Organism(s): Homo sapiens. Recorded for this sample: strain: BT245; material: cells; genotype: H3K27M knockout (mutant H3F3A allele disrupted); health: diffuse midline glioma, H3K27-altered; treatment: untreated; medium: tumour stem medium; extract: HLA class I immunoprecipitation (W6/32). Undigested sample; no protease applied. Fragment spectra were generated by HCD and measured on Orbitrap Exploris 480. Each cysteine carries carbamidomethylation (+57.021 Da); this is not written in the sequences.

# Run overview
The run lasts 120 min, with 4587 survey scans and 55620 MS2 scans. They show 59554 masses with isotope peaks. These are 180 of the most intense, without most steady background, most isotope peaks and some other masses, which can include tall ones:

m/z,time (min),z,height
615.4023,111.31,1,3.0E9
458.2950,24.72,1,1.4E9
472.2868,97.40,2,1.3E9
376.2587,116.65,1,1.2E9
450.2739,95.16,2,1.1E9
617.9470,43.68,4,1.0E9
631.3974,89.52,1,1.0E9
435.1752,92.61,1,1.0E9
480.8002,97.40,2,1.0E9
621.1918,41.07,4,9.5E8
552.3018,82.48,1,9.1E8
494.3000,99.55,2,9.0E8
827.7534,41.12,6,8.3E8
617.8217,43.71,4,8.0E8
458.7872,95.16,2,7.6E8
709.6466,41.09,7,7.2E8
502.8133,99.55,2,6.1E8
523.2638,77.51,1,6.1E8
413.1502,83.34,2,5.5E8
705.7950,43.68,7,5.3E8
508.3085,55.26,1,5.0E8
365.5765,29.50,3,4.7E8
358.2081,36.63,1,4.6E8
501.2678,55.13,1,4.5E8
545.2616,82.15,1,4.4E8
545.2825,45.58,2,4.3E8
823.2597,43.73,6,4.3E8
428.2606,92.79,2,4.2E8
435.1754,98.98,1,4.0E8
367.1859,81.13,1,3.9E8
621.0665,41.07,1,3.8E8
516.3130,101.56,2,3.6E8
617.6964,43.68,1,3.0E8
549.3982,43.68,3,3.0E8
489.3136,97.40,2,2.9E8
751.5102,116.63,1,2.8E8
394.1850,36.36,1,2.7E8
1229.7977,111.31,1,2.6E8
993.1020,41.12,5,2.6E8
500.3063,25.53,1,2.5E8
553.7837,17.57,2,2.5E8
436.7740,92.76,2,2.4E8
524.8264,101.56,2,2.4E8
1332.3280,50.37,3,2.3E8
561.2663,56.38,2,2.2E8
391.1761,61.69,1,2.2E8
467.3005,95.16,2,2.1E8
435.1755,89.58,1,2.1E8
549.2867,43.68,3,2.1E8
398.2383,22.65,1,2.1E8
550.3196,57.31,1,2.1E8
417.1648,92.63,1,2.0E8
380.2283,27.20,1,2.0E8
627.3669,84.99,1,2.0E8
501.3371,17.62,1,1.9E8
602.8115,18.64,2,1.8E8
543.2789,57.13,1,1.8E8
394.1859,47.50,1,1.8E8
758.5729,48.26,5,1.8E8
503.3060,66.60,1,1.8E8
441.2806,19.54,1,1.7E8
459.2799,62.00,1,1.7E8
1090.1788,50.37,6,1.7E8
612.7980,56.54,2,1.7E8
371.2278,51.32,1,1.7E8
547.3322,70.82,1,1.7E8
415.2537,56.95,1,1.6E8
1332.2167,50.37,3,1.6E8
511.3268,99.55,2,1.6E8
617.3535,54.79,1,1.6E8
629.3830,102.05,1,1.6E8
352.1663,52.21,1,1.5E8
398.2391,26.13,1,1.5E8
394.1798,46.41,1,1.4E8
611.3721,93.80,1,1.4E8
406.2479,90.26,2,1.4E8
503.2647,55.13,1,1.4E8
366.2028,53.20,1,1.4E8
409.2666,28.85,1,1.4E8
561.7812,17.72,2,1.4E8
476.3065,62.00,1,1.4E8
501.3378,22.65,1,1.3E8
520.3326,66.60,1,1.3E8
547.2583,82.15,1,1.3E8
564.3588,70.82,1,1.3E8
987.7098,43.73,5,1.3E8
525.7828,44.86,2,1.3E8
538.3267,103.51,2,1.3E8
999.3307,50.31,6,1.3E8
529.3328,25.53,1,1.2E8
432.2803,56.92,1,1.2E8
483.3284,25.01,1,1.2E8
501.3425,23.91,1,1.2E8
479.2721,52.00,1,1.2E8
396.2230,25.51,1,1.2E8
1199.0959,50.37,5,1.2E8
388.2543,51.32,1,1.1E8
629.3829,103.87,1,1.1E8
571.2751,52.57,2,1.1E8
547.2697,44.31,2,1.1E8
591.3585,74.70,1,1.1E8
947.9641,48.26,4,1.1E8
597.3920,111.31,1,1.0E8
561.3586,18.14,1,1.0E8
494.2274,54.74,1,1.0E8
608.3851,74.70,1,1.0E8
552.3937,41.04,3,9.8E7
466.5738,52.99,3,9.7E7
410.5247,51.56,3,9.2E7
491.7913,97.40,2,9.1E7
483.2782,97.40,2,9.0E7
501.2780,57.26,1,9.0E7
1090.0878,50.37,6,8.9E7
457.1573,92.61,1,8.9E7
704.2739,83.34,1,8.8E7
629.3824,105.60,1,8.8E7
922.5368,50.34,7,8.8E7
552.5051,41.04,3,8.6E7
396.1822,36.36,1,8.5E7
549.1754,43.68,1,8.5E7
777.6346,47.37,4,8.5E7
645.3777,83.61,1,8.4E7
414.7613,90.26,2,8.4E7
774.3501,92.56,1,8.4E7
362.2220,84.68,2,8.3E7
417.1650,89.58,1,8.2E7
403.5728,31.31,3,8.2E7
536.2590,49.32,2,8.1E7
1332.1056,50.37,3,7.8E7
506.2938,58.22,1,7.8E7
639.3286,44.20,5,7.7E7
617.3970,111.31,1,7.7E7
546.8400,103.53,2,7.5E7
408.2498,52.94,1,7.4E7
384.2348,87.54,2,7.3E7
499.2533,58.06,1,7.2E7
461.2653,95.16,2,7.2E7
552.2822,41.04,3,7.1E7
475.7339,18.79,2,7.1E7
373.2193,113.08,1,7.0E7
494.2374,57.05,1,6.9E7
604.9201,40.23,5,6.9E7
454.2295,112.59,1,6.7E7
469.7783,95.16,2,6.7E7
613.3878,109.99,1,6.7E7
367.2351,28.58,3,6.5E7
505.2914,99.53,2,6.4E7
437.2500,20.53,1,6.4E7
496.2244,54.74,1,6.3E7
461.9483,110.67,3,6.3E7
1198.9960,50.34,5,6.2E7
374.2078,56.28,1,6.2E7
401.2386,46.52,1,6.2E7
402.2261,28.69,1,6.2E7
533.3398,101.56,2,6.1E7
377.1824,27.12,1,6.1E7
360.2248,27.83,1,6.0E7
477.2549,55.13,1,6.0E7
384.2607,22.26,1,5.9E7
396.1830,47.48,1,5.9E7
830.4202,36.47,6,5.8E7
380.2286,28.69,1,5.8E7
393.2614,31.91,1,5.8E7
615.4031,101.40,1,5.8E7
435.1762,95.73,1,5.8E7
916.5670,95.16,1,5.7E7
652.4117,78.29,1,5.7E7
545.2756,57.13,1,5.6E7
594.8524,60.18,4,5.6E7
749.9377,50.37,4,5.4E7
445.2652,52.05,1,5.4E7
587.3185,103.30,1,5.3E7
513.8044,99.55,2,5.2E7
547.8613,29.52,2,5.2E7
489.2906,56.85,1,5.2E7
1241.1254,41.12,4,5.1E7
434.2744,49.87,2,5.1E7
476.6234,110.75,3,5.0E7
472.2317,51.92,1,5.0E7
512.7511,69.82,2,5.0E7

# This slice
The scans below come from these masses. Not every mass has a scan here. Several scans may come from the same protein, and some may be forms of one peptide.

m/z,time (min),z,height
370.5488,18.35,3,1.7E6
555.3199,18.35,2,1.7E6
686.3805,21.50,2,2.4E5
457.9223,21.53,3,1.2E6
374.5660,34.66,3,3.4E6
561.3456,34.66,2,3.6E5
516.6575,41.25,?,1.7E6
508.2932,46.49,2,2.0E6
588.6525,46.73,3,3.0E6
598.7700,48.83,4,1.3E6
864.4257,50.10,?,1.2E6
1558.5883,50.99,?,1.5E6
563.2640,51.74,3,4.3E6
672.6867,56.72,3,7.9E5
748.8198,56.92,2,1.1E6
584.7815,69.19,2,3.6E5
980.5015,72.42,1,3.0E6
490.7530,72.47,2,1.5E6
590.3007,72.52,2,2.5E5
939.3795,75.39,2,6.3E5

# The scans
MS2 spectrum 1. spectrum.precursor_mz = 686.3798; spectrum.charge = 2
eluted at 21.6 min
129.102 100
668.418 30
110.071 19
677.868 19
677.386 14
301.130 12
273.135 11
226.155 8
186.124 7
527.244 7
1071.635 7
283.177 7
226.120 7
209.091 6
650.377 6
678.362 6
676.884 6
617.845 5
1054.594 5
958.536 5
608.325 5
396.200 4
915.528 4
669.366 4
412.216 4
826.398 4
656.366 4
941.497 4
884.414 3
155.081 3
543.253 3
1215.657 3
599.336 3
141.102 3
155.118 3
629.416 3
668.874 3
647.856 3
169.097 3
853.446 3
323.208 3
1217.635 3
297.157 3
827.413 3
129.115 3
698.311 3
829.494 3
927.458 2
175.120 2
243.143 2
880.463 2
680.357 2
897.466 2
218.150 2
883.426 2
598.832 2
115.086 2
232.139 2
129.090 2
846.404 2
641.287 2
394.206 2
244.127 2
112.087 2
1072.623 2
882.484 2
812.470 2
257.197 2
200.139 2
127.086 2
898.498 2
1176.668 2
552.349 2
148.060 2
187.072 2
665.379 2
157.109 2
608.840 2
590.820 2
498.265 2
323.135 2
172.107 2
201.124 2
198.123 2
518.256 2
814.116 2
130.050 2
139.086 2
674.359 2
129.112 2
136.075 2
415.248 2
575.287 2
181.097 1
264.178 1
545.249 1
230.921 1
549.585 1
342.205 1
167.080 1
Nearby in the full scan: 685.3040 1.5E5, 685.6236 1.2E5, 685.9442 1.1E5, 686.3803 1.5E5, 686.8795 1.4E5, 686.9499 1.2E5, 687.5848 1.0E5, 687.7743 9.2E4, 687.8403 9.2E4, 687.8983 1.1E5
Interpreted peaks:
- 175.12: y_1 +R
- 232.14: y_2 +G
- 629.42: y_5 +KLR
- 829.49: y_7 +AE
- 415.25: y_7^2+
- 958.54: y_8 +E
- 617.85: y_10^2+ +YI
- 301.13: b_2 +HY
- 543.25: b_4 +IE
- 157.11: y_1-H2O
- 812.47: y_7-NH3
- 1054.59: y_9-NH3
- 608.84: y_10-H2O^2+
- 396.20: b_3-H2O
- 273.14: a_2
- 677.87: p-NH3^2+
- 110.07: immonium H
- 112.09: immonium R-NH3
- 129.11: immonium R
- 136.08: immonium Y
Peptide: HYIEAEKLRGR (near certain, 99%)
Protein: Homeobox protein SIX2 (SIX2, Q9NPC8)

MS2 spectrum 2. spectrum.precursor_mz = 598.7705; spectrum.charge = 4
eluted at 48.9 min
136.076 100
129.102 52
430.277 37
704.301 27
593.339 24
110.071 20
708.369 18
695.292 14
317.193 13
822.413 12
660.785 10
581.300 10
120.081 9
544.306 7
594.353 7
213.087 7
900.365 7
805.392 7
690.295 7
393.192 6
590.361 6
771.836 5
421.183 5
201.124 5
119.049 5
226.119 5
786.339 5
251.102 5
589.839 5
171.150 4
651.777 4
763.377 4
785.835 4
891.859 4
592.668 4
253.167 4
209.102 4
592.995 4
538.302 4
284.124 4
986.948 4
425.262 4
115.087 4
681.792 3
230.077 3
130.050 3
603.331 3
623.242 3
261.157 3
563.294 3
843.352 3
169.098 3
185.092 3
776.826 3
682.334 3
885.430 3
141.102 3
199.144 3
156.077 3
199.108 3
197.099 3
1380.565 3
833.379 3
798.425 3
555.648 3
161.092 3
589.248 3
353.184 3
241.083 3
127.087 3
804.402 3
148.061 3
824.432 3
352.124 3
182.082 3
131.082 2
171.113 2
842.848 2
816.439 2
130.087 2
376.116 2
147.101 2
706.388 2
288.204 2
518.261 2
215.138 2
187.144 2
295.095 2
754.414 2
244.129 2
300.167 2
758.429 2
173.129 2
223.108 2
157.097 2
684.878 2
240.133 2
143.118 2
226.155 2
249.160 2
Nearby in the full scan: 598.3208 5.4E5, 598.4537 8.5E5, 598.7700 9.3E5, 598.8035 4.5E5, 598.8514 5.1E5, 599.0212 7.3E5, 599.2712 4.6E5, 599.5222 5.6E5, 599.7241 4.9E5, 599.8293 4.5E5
Interpreted peaks:
- 161.09: y_2 +AA
- 317.19: y_3 +R
- 430.28: y_4 +L
- 593.34: y_5 +Y
- 708.37: y_6 +D
- 822.41: y_7 +N
- 213.09: b_2 +PD
- 284.12: b_3 +A
- 421.18: b_4 +H
- 623.24: b_6 +SD
- 660.79: b_12^2+
- 704.30: b_13^2+ +S
- 785.84: b_14^2+ +Y
- 842.85: b_15^2+ +N
- 900.37: b_16^2+ +D
- 300.17: y_3-NH3
- 804.40: y_7-H2O
- 651.78: b_12-H2O^2+
- 695.29: b_13-H2O^2+
- 776.83: b_14-H2O^2+
- 891.86: b_16-NH3^2+
- 185.09: a_2
- 209.10: int(AH)
- 223.11: int(YS-CO)
- 230.08: int(ND)
- 251.10: int(YS)
- 110.07: immonium H
- 136.08: immonium Y
- 786.34: b_14^2+ 13C
- 843.35: b_15^2+ 13C
Peptide: PDAHSDYARYSGSYNDYLRAA (near certain, 99%)
Protein: RNA-binding protein 14 (RBM14, Q96PK6)

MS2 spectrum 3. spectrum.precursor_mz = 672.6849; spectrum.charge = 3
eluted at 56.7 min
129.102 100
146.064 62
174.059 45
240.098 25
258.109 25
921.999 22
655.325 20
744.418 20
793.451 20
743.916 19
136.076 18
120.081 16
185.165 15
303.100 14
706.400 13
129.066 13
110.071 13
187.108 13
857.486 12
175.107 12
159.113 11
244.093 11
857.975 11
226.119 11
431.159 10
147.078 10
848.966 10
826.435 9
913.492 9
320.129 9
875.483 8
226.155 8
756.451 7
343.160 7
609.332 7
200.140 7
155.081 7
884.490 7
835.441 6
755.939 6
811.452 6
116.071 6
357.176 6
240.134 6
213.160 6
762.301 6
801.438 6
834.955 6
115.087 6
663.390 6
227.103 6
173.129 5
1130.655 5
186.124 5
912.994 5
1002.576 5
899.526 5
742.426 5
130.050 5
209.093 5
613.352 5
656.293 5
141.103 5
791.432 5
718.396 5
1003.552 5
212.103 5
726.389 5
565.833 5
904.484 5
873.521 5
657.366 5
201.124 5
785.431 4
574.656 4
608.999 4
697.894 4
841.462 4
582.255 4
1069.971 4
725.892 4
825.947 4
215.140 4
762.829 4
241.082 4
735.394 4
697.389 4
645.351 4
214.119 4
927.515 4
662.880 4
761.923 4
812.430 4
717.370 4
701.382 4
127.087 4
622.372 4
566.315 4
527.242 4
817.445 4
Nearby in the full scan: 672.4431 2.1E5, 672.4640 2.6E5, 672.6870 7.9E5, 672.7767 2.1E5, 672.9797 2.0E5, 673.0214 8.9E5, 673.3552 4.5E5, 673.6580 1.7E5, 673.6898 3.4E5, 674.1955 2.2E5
Interpreted peaks:
- 175.11: y_2 +VG
- 873.52: y_9
- 1002.58: y_10 +E
- 1130.66: y_11 +K
- 565.83: y_11^2+
- 622.37: y_12^2+ +L
- 743.92: y_14^2+ +NE
- 793.45: y_15^2+ +V
- 857.49: y_16^2+ +Q
- 922.00: y_17^2+ +E
- 174.06: b_1 +[Acetyl]-M
- 303.10: b_2 +E
- 431.16: b_3 +Q
- 735.39: y_14-NH3^2+
- 848.97: y_16-NH3^2+
- 912.99: y_17-H2O^2+
- 913.49: y_17-NH3^2+
- 146.06: a_1
- 343.16: int(VNE)
- 357.18: int(EQV)
- 744.42: y_14^2+ 13C
Peptide: [Acetyl]-MEQVNELKEKGNKALSVG (near certain, 99%)
Protein: Stress-induced-phosphoprotein 1 (STIP1, P31948)

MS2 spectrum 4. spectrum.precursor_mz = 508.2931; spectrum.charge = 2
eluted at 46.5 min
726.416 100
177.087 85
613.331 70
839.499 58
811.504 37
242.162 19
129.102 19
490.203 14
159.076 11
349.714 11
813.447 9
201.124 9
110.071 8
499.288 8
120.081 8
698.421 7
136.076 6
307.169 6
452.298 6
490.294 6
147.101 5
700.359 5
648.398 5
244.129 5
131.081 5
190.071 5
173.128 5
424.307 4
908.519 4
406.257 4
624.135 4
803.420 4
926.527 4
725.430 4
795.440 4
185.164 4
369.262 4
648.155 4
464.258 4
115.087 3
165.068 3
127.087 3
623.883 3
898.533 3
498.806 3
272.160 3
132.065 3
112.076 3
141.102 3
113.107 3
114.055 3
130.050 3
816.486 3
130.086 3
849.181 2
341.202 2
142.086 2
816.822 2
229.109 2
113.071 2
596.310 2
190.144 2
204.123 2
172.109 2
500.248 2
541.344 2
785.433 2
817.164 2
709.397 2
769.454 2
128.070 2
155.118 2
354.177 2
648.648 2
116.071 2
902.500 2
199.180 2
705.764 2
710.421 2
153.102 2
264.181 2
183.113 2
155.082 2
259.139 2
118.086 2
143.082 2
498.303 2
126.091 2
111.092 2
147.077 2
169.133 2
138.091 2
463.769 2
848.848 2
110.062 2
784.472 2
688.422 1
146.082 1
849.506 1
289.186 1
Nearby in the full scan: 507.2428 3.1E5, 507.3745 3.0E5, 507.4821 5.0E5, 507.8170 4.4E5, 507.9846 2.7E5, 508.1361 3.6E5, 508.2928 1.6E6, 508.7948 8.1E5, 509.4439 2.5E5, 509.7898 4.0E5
Interpreted peaks:
- 177.09: y_2 +SA
- 803.42: y_7
- 902.50: y_8 +V
- 369.26: b_3 +IVR
- 498.30: b_4 +E
- 613.33: b_5 +D
- 307.17: b_5^2+
- 726.42: b_6 +L
- 839.50: b_7 +L
- 926.53: b_8 +S
- 463.77: b_8^2+
- 159.08: y_2-H2O
- 272.16: y_3-H2O
- 596.31: b_5-NH3
- 908.52: b_8-H2O
- 185.16: a_2
- 698.42: a_6
- 811.50: a_7
- 898.53: a_8
- 499.29: p-H2O^2+
- 173.13: int(LS-CO)
- 183.11: int(LS-H2O)
- 201.12: int(LS)
- 500.25: int(VRED)
Peptide: IVREDLLSA (near certain, 99%)
Protein: Protein SCAF11 (SCAF11, Q99590)

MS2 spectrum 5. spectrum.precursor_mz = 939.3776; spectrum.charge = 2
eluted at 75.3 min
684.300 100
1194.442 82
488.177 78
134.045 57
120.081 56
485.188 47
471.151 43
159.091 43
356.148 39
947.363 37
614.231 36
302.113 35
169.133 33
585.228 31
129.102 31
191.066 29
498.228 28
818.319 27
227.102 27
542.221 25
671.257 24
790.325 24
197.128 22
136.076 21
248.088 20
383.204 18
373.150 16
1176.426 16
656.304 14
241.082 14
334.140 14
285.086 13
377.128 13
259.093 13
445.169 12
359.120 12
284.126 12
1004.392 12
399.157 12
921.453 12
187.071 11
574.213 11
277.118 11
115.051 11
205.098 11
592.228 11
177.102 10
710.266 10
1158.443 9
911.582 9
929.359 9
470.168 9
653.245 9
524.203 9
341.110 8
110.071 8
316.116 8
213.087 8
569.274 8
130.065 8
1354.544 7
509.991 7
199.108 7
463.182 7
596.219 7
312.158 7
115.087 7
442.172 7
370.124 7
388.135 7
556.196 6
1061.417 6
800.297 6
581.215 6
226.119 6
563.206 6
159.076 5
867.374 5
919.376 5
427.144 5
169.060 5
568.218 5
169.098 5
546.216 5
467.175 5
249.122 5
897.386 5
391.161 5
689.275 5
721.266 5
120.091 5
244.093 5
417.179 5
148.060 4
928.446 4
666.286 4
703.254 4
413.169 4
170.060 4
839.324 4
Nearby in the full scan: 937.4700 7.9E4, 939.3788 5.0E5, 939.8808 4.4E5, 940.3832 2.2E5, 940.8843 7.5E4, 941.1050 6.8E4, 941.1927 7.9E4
Interpreted peaks:
- 134.05: y_1 +D
- 191.07: y_2 +G
- 248.09: y_3 +G
- 377.13: y_4 +E
- 524.20: y_5 +F
- 581.22: y_6 +G
- 710.27: y_7 +E
- 1194.44: y_11
- 302.11: b_2 +WD
- 373.15: b_3 +A
- 488.18: b_4 +D
- 585.23: b_5 +P
- 684.30: b_6 +V
- 1354.54: b_12
- 359.12: y_4-H2O
- 563.21: y_6-H2O
- 1176.43: y_11-H2O
- 470.17: b_4-H2O
- 666.29: b_6-H2O
- 656.30: a_6
- 244.09: int(EGG)
- 284.13: int(ADP)
- 312.16: int(DPV)
- 316.12: int(EEG)
- 334.14: int(EGF)
- 356.15: int(PEE)
- 370.12: int(EEE-H2O)
- 388.14: int(EEE)
- 391.16: int(GFEG)
- 463.18: int(EEGF)
- 485.19: int(PEEE)
- 614.23: int(PEEEE)
- 671.26: int(PEEEEG)
- 120.08: immonium F
- 159.09: immonium W
Peptide: WDADPVPEEEEGFEGGD (near certain, 99%)
Protein: Drebrin (DBN1, Q16643)

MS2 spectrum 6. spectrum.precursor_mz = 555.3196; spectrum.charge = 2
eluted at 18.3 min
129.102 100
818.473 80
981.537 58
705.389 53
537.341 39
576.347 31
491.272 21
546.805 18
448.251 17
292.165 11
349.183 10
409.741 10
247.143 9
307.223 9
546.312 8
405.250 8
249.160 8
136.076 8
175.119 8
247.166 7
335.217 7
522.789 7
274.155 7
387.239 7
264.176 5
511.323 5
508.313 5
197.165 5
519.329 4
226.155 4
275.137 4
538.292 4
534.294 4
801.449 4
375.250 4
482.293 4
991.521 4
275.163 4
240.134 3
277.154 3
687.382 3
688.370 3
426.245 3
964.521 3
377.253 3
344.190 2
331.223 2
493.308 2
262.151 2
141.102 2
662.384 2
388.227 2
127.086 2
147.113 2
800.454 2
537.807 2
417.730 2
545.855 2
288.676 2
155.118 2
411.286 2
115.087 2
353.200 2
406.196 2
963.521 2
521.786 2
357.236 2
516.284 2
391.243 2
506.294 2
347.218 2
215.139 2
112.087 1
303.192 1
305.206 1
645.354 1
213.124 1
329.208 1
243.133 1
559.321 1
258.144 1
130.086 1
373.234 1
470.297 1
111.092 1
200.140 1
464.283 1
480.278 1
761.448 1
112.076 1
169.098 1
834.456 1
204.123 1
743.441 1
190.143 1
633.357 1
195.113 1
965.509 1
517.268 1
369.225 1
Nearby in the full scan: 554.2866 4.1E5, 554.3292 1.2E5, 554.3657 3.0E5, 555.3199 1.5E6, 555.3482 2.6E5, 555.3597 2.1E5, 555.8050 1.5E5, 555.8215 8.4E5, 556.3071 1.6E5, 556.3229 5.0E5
Interpreted peaks:
- 175.12: y_1 +R
- 262.15: y_2 +S
- 349.18: y_3 +S
- 448.25: y_4 +V
- 576.35: y_5 +K
- 288.68: y_5^2+
- 705.39: y_6 +E
- 353.20: y_6^2+
- 818.47: y_7 +I
- 409.74: y_7^2+
- 981.54: y_8 +Y
- 491.27: y_8^2+
- 292.17: b_2 +KY
- 405.25: b_3 +I
- 534.29: b_4 +E
- 662.38: b_5 +K
- 559.32: y_5-NH3
- 687.38: y_6-H2O
- 344.19: y_6-H2O^2+
- 801.45: y_7-NH3
- 963.52: y_8-H2O
- 274.16: b_2-H2O
- 275.14: b_2-NH3
- 387.24: b_3-H2O
- 388.23: b_3-NH3
- 516.28: b_4-H2O
- 517.27: b_4-NH3
- 645.35: b_5-NH3
- 743.44: b_6-H2O
- 377.25: a_3
- 506.29: a_4
- 546.31: p-H2O^2+
- 546.81: p-NH3^2+
- 215.14: int(IE-CO)
- 240.13: int(EK-H2O)
- 243.13: int(IE)
- 249.16: int(YI-CO)
- 258.14: int(EK)
- 277.15: int(YI)
- 406.20: int(YIE)
- 470.30: int(IEKV)
- 112.09: immonium R-NH3
- 136.08: immonium Y
Peptide: KYIEKVSSR (near certain, 99%)
Protein: DNA replication licensing factor MCM2 (MCM2, P49736)

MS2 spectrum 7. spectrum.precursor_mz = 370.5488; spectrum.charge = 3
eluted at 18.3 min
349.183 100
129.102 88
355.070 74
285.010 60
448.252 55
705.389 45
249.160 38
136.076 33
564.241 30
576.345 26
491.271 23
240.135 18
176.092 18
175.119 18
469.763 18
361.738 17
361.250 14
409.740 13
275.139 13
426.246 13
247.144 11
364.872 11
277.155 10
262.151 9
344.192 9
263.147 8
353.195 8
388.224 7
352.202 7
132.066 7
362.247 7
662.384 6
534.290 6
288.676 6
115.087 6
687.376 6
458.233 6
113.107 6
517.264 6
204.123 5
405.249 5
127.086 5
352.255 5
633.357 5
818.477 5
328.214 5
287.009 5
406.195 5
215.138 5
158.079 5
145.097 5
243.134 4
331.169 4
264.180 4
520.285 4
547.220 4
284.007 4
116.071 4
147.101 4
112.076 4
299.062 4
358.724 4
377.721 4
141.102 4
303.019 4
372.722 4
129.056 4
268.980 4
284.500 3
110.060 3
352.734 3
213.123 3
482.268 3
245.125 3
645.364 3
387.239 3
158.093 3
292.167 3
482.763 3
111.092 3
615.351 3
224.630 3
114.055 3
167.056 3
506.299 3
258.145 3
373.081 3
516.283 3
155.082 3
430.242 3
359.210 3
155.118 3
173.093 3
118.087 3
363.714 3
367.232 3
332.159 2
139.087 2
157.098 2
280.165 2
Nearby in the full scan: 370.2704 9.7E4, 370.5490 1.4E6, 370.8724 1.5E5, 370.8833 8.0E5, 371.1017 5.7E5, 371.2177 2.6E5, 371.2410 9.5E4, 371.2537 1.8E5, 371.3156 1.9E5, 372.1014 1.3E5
The same neutral mass as scan 6, in a different charge state and at about the same time. The peaks in common include scan 6's y_4, y_5, y_5^2+, y_6, y_6^2+, y_7, y_7^2+ and y_8^2+.
Interpreted peaks:
- 175.12: y_1 +R
- 262.15: y_2 +S
- 349.18: y_3 +S
- 448.25: y_4 +V
- 224.63: y_4^2+
- 576.35: y_5 +K
- 288.68: y_5^2+
- 705.39: y_6 +E
- 353.20: y_6^2+
- 818.48: y_7 +I
- 409.74: y_7^2+
- 491.27: y_8^2+ +Y
- 292.17: b_2 +KY
- 405.25: b_3 +I
- 534.29: b_4 +E
- 662.38: b_5 +K
- 158.09: y_1-NH3
- 245.13: y_2-NH3
- 331.17: y_3-H2O
- 332.16: y_3-NH3
- 430.24: y_4-H2O
- 280.17: y_5-NH3^2+
- 687.38: y_6-H2O
- 344.19: y_6-H2O^2+
- 482.27: y_8-H2O^2+
- 482.76: y_8-NH3^2+
- 275.14: b_2-NH3
- 387.24: b_3-H2O
- 388.22: b_3-NH3
- 516.28: b_4-H2O
- 517.26: b_4-NH3
- 645.36: b_5-NH3
- 372.72: b_6-NH3^2+
- 506.30: a_4
- 364.87: p-NH3^3+
- 215.14: int(IE-CO)
- 240.14: int(EK-H2O)
- 243.13: int(IE)
- 249.16: int(YI-CO)
- 258.15: int(EK)
- 277.16: int(YI)
- 406.20: int(YIE)
- 136.08: immonium Y
Peptide: KYIEKVSSR (near certain, 99%)
Protein: DNA replication licensing factor MCM2 (MCM2, P49736)

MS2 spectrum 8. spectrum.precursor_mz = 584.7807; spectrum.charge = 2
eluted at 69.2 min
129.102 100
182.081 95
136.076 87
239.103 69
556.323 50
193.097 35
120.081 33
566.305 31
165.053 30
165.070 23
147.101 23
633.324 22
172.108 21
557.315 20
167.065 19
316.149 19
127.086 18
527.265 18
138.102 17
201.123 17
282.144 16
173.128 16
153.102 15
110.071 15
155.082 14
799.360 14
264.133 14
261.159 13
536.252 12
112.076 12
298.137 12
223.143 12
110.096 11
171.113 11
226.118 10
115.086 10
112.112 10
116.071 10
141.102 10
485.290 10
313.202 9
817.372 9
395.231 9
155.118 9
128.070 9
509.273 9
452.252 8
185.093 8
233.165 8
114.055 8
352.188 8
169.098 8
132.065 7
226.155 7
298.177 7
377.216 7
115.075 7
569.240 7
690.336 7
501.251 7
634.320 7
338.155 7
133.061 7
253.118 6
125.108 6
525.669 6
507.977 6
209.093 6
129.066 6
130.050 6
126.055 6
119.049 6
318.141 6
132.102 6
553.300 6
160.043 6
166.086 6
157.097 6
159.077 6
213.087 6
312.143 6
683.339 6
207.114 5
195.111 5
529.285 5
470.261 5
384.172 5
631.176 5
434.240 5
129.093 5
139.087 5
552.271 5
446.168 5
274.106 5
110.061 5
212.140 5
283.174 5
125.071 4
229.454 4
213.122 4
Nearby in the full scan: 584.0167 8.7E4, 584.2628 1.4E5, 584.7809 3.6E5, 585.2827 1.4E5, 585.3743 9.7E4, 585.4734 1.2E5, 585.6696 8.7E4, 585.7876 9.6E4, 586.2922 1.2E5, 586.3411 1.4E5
Interpreted peaks:
- 182.08: y_1 +Y
- 239.10: y_2 +G
- 352.19: y_3 +L
- 633.32: y_6 +PPS
- 201.12: b_2 +LS
- 316.15: b_3 +D
- 817.37: b_8
- 298.14: b_3-H2O
- 799.36: b_8-H2O
- 173.13: a_2
- 264.13: int(PPS-H2O)
- 282.14: int(PPS)
- 298.18: int(PSL)
- 395.23: int(PPSL)
- 452.25: int(PPSLG)
- 136.08: immonium Y
Peptide: LSDYGPPSLGY (near certain, 99%)
Protein: Cyclin-dependent kinase 2-associated protein 1 (CDK2AP1, O14519)

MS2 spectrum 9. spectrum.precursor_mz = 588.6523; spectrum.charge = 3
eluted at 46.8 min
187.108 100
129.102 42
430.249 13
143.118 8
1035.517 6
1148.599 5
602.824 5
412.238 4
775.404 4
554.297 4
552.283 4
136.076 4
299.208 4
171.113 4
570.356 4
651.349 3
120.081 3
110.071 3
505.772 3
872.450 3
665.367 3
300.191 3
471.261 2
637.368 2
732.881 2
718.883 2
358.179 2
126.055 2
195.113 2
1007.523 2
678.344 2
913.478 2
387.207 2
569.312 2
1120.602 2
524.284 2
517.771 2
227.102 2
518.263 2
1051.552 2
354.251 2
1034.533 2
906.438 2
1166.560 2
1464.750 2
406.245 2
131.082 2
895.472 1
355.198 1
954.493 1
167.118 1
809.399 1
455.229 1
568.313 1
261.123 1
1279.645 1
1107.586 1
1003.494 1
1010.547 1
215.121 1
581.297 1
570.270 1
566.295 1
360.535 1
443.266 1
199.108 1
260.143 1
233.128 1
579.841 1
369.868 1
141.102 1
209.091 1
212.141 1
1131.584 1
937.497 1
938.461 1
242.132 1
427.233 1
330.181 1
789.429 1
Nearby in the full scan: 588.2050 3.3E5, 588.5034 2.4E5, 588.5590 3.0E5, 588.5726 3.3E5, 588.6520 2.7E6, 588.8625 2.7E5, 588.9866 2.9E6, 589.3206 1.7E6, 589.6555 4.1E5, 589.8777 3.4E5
Interpreted peaks:
- 187.11: y_2 +PA
- 300.19: y_3 +L
- 171.11: b_2 +AV
- 299.21: b_3 +K
- 430.25: b_4 +M
- 913.48: b_8
- 505.77: b_9^2+ +P
- 1107.59: b_10 +P
- 554.30: b_10^2+
- 602.82: b_11^2+ +P
- 651.35: b_12^2+ +P
- 1464.75: b_13 +Y
- 732.88: b_13^2+
- 789.43: b_14^2+ +L
- 141.10: b_3-H2O^2+
- 412.24: b_4-H2O
- 895.47: b_8-H2O
- 143.12: a_2
- 167.12: int(PP-CO)
- 195.11: int(PP)
- 199.11: int(PE-CO)
- 209.09: int(PE-H2O)
- 227.10: int(PE)
- 233.13: int(PY-CO)
- 260.14: int(KM)
- 261.12: int(PY)
- 355.20: int(PEK)
- 358.18: int(PPY)
- 455.23: int(PPPY)
- 471.26: int(PPYL)
- 552.28: int(PPPPY)
- 568.31: int(PPPYL)
- 581.30: int(PEKEP)
- 665.37: int(PPPPYL)
- 678.34: int(PEKEPP)
- 136.08: immonium Y
Peptide: AVKMPEKEPPPPYLPA (near certain, 99%)
Protein: Lysosomal-associated transmembrane protein 4A (LAPTM4A, Q15012)

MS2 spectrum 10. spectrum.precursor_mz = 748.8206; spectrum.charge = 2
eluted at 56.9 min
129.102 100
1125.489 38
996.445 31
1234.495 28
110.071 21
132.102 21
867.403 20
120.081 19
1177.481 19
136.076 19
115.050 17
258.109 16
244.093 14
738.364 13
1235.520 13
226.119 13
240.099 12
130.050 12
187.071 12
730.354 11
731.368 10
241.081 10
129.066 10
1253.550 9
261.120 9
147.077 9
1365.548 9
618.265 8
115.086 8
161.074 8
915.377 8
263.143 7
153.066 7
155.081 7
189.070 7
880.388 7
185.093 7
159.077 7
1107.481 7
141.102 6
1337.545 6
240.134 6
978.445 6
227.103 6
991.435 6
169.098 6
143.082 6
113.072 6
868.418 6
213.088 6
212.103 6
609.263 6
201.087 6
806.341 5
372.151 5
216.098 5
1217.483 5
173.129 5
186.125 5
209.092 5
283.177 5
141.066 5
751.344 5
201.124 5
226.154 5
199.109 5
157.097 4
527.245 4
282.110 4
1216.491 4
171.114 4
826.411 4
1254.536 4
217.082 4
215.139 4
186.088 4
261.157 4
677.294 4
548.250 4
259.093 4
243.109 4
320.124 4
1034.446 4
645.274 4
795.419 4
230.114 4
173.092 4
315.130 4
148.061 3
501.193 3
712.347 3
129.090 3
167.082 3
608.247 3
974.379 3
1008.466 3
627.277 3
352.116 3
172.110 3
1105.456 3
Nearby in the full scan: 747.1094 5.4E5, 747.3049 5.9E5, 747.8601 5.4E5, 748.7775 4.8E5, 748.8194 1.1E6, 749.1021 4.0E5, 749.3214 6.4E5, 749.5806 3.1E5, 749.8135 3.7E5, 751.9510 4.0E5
Interpreted peaks:
- 132.10: y_1 +L
- 263.14: y_2 +M
- 738.36: y_6
- 867.40: y_7 +E
- 996.45: y_8 +E
- 1125.49: y_9 +E
- 1253.55: y_10 +Q
- 627.28: y_10^2+
- 115.05: b_2 +GG
- 244.09: b_3 +E
- 372.15: b_4 +Q
- 501.19: b_5 +E
- 915.38: b_8 +EER
- 1177.48: b_10 +FD
- 1234.50: b_11 +G
- 1365.55: b_12 +M
- 978.45: y_8-H2O
- 1107.48: y_9-H2O
- 618.27: y_10-H2O^2+
- 1216.49: b_11-H2O
- 1217.48: b_11-NH3
- 216.10: a_3
- 1337.55: a_12
- 315.13: int(GEQ)
- 320.12: int(FDG)
- 548.25: int(ERFD)
- 120.08: immonium F
Peptide: GGEQEEERFDGML (near certain, 99%)
Protein: Nuclear migration protein nudC (NUDC, Q9Y266)

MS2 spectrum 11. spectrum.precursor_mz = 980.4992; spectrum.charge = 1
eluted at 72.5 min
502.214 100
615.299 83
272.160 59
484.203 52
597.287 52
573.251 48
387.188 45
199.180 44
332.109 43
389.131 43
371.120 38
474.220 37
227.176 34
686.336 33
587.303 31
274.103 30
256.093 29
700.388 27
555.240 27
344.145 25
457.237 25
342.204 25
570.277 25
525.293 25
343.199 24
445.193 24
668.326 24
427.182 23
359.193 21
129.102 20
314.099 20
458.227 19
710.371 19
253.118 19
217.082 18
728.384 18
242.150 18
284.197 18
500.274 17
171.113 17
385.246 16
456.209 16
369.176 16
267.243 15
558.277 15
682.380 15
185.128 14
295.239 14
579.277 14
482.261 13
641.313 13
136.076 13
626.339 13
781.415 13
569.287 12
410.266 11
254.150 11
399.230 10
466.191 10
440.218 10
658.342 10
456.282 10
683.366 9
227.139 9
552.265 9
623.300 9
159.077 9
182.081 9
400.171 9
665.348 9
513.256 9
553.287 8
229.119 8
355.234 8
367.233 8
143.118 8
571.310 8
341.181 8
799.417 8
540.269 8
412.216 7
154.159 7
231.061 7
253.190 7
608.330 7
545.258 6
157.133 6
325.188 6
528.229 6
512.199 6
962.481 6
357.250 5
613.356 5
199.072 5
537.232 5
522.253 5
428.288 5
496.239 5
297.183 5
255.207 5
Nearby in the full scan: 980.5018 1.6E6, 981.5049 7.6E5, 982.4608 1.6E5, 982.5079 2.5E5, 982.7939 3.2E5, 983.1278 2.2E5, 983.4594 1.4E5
Interpreted peaks:
- 182.08: y_1 +Y
- 253.12: y_2 +A
- 227.18: b_2 +LL
- 342.20: b_3 +D
- 558.28: b_5 +DT
- 615.30: b_6 +G
- 728.38: b_7 +L
- 799.42: b_8 +A
- 540.27: b_5-H2O
- 597.29: b_6-H2O
- 710.37: b_7-H2O
- 781.42: b_8-H2O
- 199.18: a_2
- 587.30: a_6
- 700.39: a_7
- 962.48: p-H2O
- 242.15: int(GLA)
- 254.15: int(TGL-H2O)
- 256.09: int(DTG-H2O)
- 272.16: int(TGL)
- 274.10: int(DTG)
- 314.10: int(DDT-H2O)
- 332.11: int(DDT)
- 343.20: int(TGLA)
- 344.15: int(LDD)
- 387.19: int(DTGL)
- 389.13: int(DDTG)
- 445.19: int(LDDT)
- 136.08: immonium Y
Peptide: LLDDTGLAY (near certain, 99%)
Protein: CCR4-NOT transcription complex subunit 9 (CNOT9, Q92600)

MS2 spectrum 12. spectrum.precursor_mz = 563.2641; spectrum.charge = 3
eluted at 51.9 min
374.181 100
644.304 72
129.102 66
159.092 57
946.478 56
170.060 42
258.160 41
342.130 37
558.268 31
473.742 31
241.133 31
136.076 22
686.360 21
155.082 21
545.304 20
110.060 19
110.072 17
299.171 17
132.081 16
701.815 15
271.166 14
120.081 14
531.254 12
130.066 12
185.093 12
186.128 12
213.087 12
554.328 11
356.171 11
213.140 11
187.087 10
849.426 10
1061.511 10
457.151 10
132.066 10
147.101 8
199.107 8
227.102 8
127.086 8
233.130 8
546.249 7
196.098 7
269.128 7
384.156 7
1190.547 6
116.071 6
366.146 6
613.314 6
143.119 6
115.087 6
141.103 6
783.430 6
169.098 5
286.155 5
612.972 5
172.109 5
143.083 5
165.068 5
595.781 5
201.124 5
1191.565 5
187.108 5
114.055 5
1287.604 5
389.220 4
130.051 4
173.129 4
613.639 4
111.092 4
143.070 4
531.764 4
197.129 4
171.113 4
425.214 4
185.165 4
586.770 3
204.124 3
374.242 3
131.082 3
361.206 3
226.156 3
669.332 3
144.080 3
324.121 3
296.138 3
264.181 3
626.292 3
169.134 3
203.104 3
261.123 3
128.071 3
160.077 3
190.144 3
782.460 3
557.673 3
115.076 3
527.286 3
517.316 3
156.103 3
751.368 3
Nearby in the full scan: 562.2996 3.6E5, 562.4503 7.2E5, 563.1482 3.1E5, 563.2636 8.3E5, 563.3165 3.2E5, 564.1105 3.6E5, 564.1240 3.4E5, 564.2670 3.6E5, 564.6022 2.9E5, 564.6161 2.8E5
Interpreted peaks:
- 558.27: y_4
- 686.36: y_5 +K
- 849.43: y_6 +Y
- 425.21: y_6^2+
- 946.48: y_7 +P
- 473.74: y_7^2+
- 1061.51: y_8 +D
- 531.25: y_8^2+
- 1190.55: y_9 +E
- 595.78: y_9^2+
- 1287.60: y_10 +P
- 644.30: y_10^2+
- 701.82: y_11^2+ +D
- 286.16: b_2 +WV
- 669.33: y_5-NH3
- 586.77: y_9-H2O^2+
- 258.16: a_2
- 324.12: int(DPE-H2O)
- 342.13: int(DPE)
- 389.22: int(PYK)
- 136.08: immonium Y
- 159.09: immonium W
Peptide: WVDPEDPYKGYRY (near certain, 99%)
Protein: Acetyl-CoA carboxylase 1 (ACACA, Q13085)

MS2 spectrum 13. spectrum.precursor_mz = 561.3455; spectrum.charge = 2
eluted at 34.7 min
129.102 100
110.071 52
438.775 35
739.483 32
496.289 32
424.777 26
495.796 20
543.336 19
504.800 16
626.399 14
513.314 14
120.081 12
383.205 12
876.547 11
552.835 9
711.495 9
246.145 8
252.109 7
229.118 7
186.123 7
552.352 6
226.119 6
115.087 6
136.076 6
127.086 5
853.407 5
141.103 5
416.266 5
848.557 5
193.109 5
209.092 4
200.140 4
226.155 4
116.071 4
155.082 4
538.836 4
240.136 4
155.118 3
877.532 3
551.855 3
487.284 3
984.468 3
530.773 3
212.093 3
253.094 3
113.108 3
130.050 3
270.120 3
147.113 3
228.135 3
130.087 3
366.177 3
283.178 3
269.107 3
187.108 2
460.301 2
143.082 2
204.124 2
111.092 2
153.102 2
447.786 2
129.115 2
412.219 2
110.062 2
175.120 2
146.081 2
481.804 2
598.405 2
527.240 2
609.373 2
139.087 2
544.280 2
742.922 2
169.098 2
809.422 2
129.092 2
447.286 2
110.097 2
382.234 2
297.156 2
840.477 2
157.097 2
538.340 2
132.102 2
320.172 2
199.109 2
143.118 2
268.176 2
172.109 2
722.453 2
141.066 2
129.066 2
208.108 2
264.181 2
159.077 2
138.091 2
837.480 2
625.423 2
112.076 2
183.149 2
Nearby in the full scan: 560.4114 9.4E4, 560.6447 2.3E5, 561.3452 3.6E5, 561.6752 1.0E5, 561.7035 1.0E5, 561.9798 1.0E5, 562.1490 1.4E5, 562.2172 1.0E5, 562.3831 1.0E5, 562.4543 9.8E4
Interpreted peaks:
- 132.10: y_1 +L
- 246.15: y_2 +N
- 383.21: y_3 +H
- 496.29: y_4 +I
- 609.37: y_5 +I
- 837.48: y_7 +ID
- 513.31: b_4
- 626.40: b_5 +I
- 739.48: b_6 +I
- 876.55: b_7 +H
- 438.78: b_7^2+
- 495.80: b_8^2+ +N
- 228.14: y_2-H2O
- 229.12: y_2-NH3
- 366.18: y_3-NH3
- 240.14: y_4-NH3^2+
- 268.18: b_2-NH3
- 722.45: b_6-NH3
- 487.28: b_8-NH3^2+
- 598.41: a_5
- 552.84: p-NH3^2+
- 110.07: immonium H
- 129.12: immonium R
Peptide: KRIDIIHNL (very likely, 95%)
Protein: YEATS domain-containing protein 2 (YEATS2, Q9ULM3)

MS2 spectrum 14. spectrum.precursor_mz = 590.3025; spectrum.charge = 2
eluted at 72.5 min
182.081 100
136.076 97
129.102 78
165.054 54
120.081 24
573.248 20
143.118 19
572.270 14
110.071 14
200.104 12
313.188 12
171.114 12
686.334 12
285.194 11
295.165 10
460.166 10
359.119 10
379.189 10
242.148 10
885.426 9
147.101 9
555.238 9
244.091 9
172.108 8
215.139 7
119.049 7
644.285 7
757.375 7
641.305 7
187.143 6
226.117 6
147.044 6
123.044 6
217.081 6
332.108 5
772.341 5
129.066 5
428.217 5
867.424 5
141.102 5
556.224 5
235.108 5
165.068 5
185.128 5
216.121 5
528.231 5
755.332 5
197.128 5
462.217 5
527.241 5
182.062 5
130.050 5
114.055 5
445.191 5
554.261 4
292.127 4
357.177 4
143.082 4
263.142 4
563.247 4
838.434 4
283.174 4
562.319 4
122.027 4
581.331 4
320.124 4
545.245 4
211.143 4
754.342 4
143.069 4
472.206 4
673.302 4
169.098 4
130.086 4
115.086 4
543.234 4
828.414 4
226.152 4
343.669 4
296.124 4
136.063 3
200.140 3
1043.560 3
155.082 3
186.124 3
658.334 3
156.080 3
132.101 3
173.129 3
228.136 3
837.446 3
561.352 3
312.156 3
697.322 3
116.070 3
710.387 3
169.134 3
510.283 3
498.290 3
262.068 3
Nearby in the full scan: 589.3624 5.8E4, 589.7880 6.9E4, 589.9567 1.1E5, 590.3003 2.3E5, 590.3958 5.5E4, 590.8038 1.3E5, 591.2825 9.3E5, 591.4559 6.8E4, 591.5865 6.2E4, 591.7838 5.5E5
Interpreted peaks:
- 182.08: y_1 +Y
- 295.17: y_2 +L
- 215.14: b_2 +LT
- 445.19: b_4 +DD
- 573.25: b_5 +Q
- 686.33: b_6 +I
- 757.38: b_7 +A
- 828.41: b_8 +A
- 885.43: b_9 +G
- 197.13: b_2-H2O
- 312.16: b_3-H2O
- 555.24: b_5-H2O
- 556.22: b_5-NH3
- 867.42: b_9-H2O
- 187.14: a_2
- 658.33: a_6
- 200.10: int(AAG)
- 242.15: int(AGL)
- 313.19: int(QIA)
- 332.11: int(TDD)
- 357.18: int(DQI)
- 359.12: int(DDQ)
- 460.17: int(TDDQ)
- 472.21: int(DDQI)
- 136.08: immonium Y
Peptide: LTDDQIAAGLY (near certain, 99%)
Protein: KN motif and ankyrin repeat domain-containing protein 1 (KANK1, Q14678)

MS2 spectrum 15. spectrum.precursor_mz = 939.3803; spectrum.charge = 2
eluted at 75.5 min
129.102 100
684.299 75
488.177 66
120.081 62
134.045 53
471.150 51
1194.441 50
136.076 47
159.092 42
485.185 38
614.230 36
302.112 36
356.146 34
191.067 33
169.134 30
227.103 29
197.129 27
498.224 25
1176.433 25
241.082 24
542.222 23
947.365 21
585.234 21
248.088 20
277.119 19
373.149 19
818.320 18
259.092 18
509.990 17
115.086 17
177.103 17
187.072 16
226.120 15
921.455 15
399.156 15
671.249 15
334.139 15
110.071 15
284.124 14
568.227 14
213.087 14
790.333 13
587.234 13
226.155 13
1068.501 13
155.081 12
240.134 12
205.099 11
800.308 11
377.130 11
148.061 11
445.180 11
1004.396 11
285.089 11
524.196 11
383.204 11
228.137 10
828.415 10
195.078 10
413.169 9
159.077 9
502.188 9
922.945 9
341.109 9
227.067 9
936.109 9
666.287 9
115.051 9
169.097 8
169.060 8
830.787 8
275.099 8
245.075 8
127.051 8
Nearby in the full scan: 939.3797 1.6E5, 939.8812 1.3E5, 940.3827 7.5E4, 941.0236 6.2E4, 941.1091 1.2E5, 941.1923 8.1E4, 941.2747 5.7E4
The same precursor as scan 5 and at about the same time. Recurring here: that scan's b_5, b_6, y_1, y_2, y_3, y_4, y_5 and y_11.
Interpreted peaks:
- 134.05: y_1 +D
- 191.07: y_2 +G
- 248.09: y_3 +G
- 377.13: y_4 +E
- 524.20: y_5 +F
- 1194.44: y_11
- 302.11: b_2 +WD
- 373.15: b_3 +A
- 488.18: b_4 +D
- 585.23: b_5 +P
- 684.30: b_6 +V
- 1176.43: y_11-H2O
- 666.29: b_6-H2O
- 284.12: int(ADP)
- 334.14: int(EGF)
- 356.15: int(PEE)
- 485.19: int(PEEE)
- 614.23: int(PEEEE)
- 671.25: int(PEEEEG)
- 120.08: immonium F
- 159.09: immonium W
Peptide: WDADPVPEEEEGFEGGD (very likely, 90%)
Protein: Drebrin (DBN1, Q16643)

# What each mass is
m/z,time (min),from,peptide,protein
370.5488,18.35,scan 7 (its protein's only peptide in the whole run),KYIEKVSSR,MCM2 (rests on one peptide)
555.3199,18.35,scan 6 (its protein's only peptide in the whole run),KYIEKVSSR,MCM2 (rests on one peptide)
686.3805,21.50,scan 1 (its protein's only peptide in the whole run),HYIEAEKLRGR,SIX2 (rests on one peptide)
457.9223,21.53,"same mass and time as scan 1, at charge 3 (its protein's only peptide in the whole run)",HYIEAEKLRGR,SIX2 (rests on one peptide)
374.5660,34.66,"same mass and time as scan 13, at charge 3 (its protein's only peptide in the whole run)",KRIDIIHNL,YEATS2 (rests on one peptide)
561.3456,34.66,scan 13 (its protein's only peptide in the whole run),KRIDIIHNL,YEATS2 (rests on one peptide)
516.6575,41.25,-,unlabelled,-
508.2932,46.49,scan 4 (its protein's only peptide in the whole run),IVREDLLSA,SCAF11 (rests on one peptide)
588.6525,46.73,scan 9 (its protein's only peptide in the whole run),AVKMPEKEPPPPYLPA,LAPTM4A (rests on one peptide)
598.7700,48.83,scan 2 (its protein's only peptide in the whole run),PDAHSDYARYSGSYNDYLRAA,RBM14 (rests on one peptide)
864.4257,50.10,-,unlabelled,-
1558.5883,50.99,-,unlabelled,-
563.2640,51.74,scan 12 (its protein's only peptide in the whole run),WVDPEDPYKGYRY,ACACA (rests on one peptide)
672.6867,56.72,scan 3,[Acetyl]-MEQVNELKEKGNKALSVG,STIP1
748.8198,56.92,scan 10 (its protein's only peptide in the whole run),GGEQEEERFDGML,NUDC (rests on one peptide)
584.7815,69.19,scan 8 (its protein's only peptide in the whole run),LSDYGPPSLGY,CDK2AP1 (rests on one peptide)
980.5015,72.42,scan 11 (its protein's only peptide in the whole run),LLDDTGLAY,CNOT9 (rests on one peptide)
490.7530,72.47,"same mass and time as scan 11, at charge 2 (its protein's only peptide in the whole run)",LLDDTGLAY,CNOT9 (rests on one peptide)
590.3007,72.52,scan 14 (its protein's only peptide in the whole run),LTDDQIAAGLY,KANK1 (rests on one peptide)
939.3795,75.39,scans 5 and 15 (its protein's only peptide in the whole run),WDADPVPEEEEGFEGGD,DBN1 (rests on one peptide)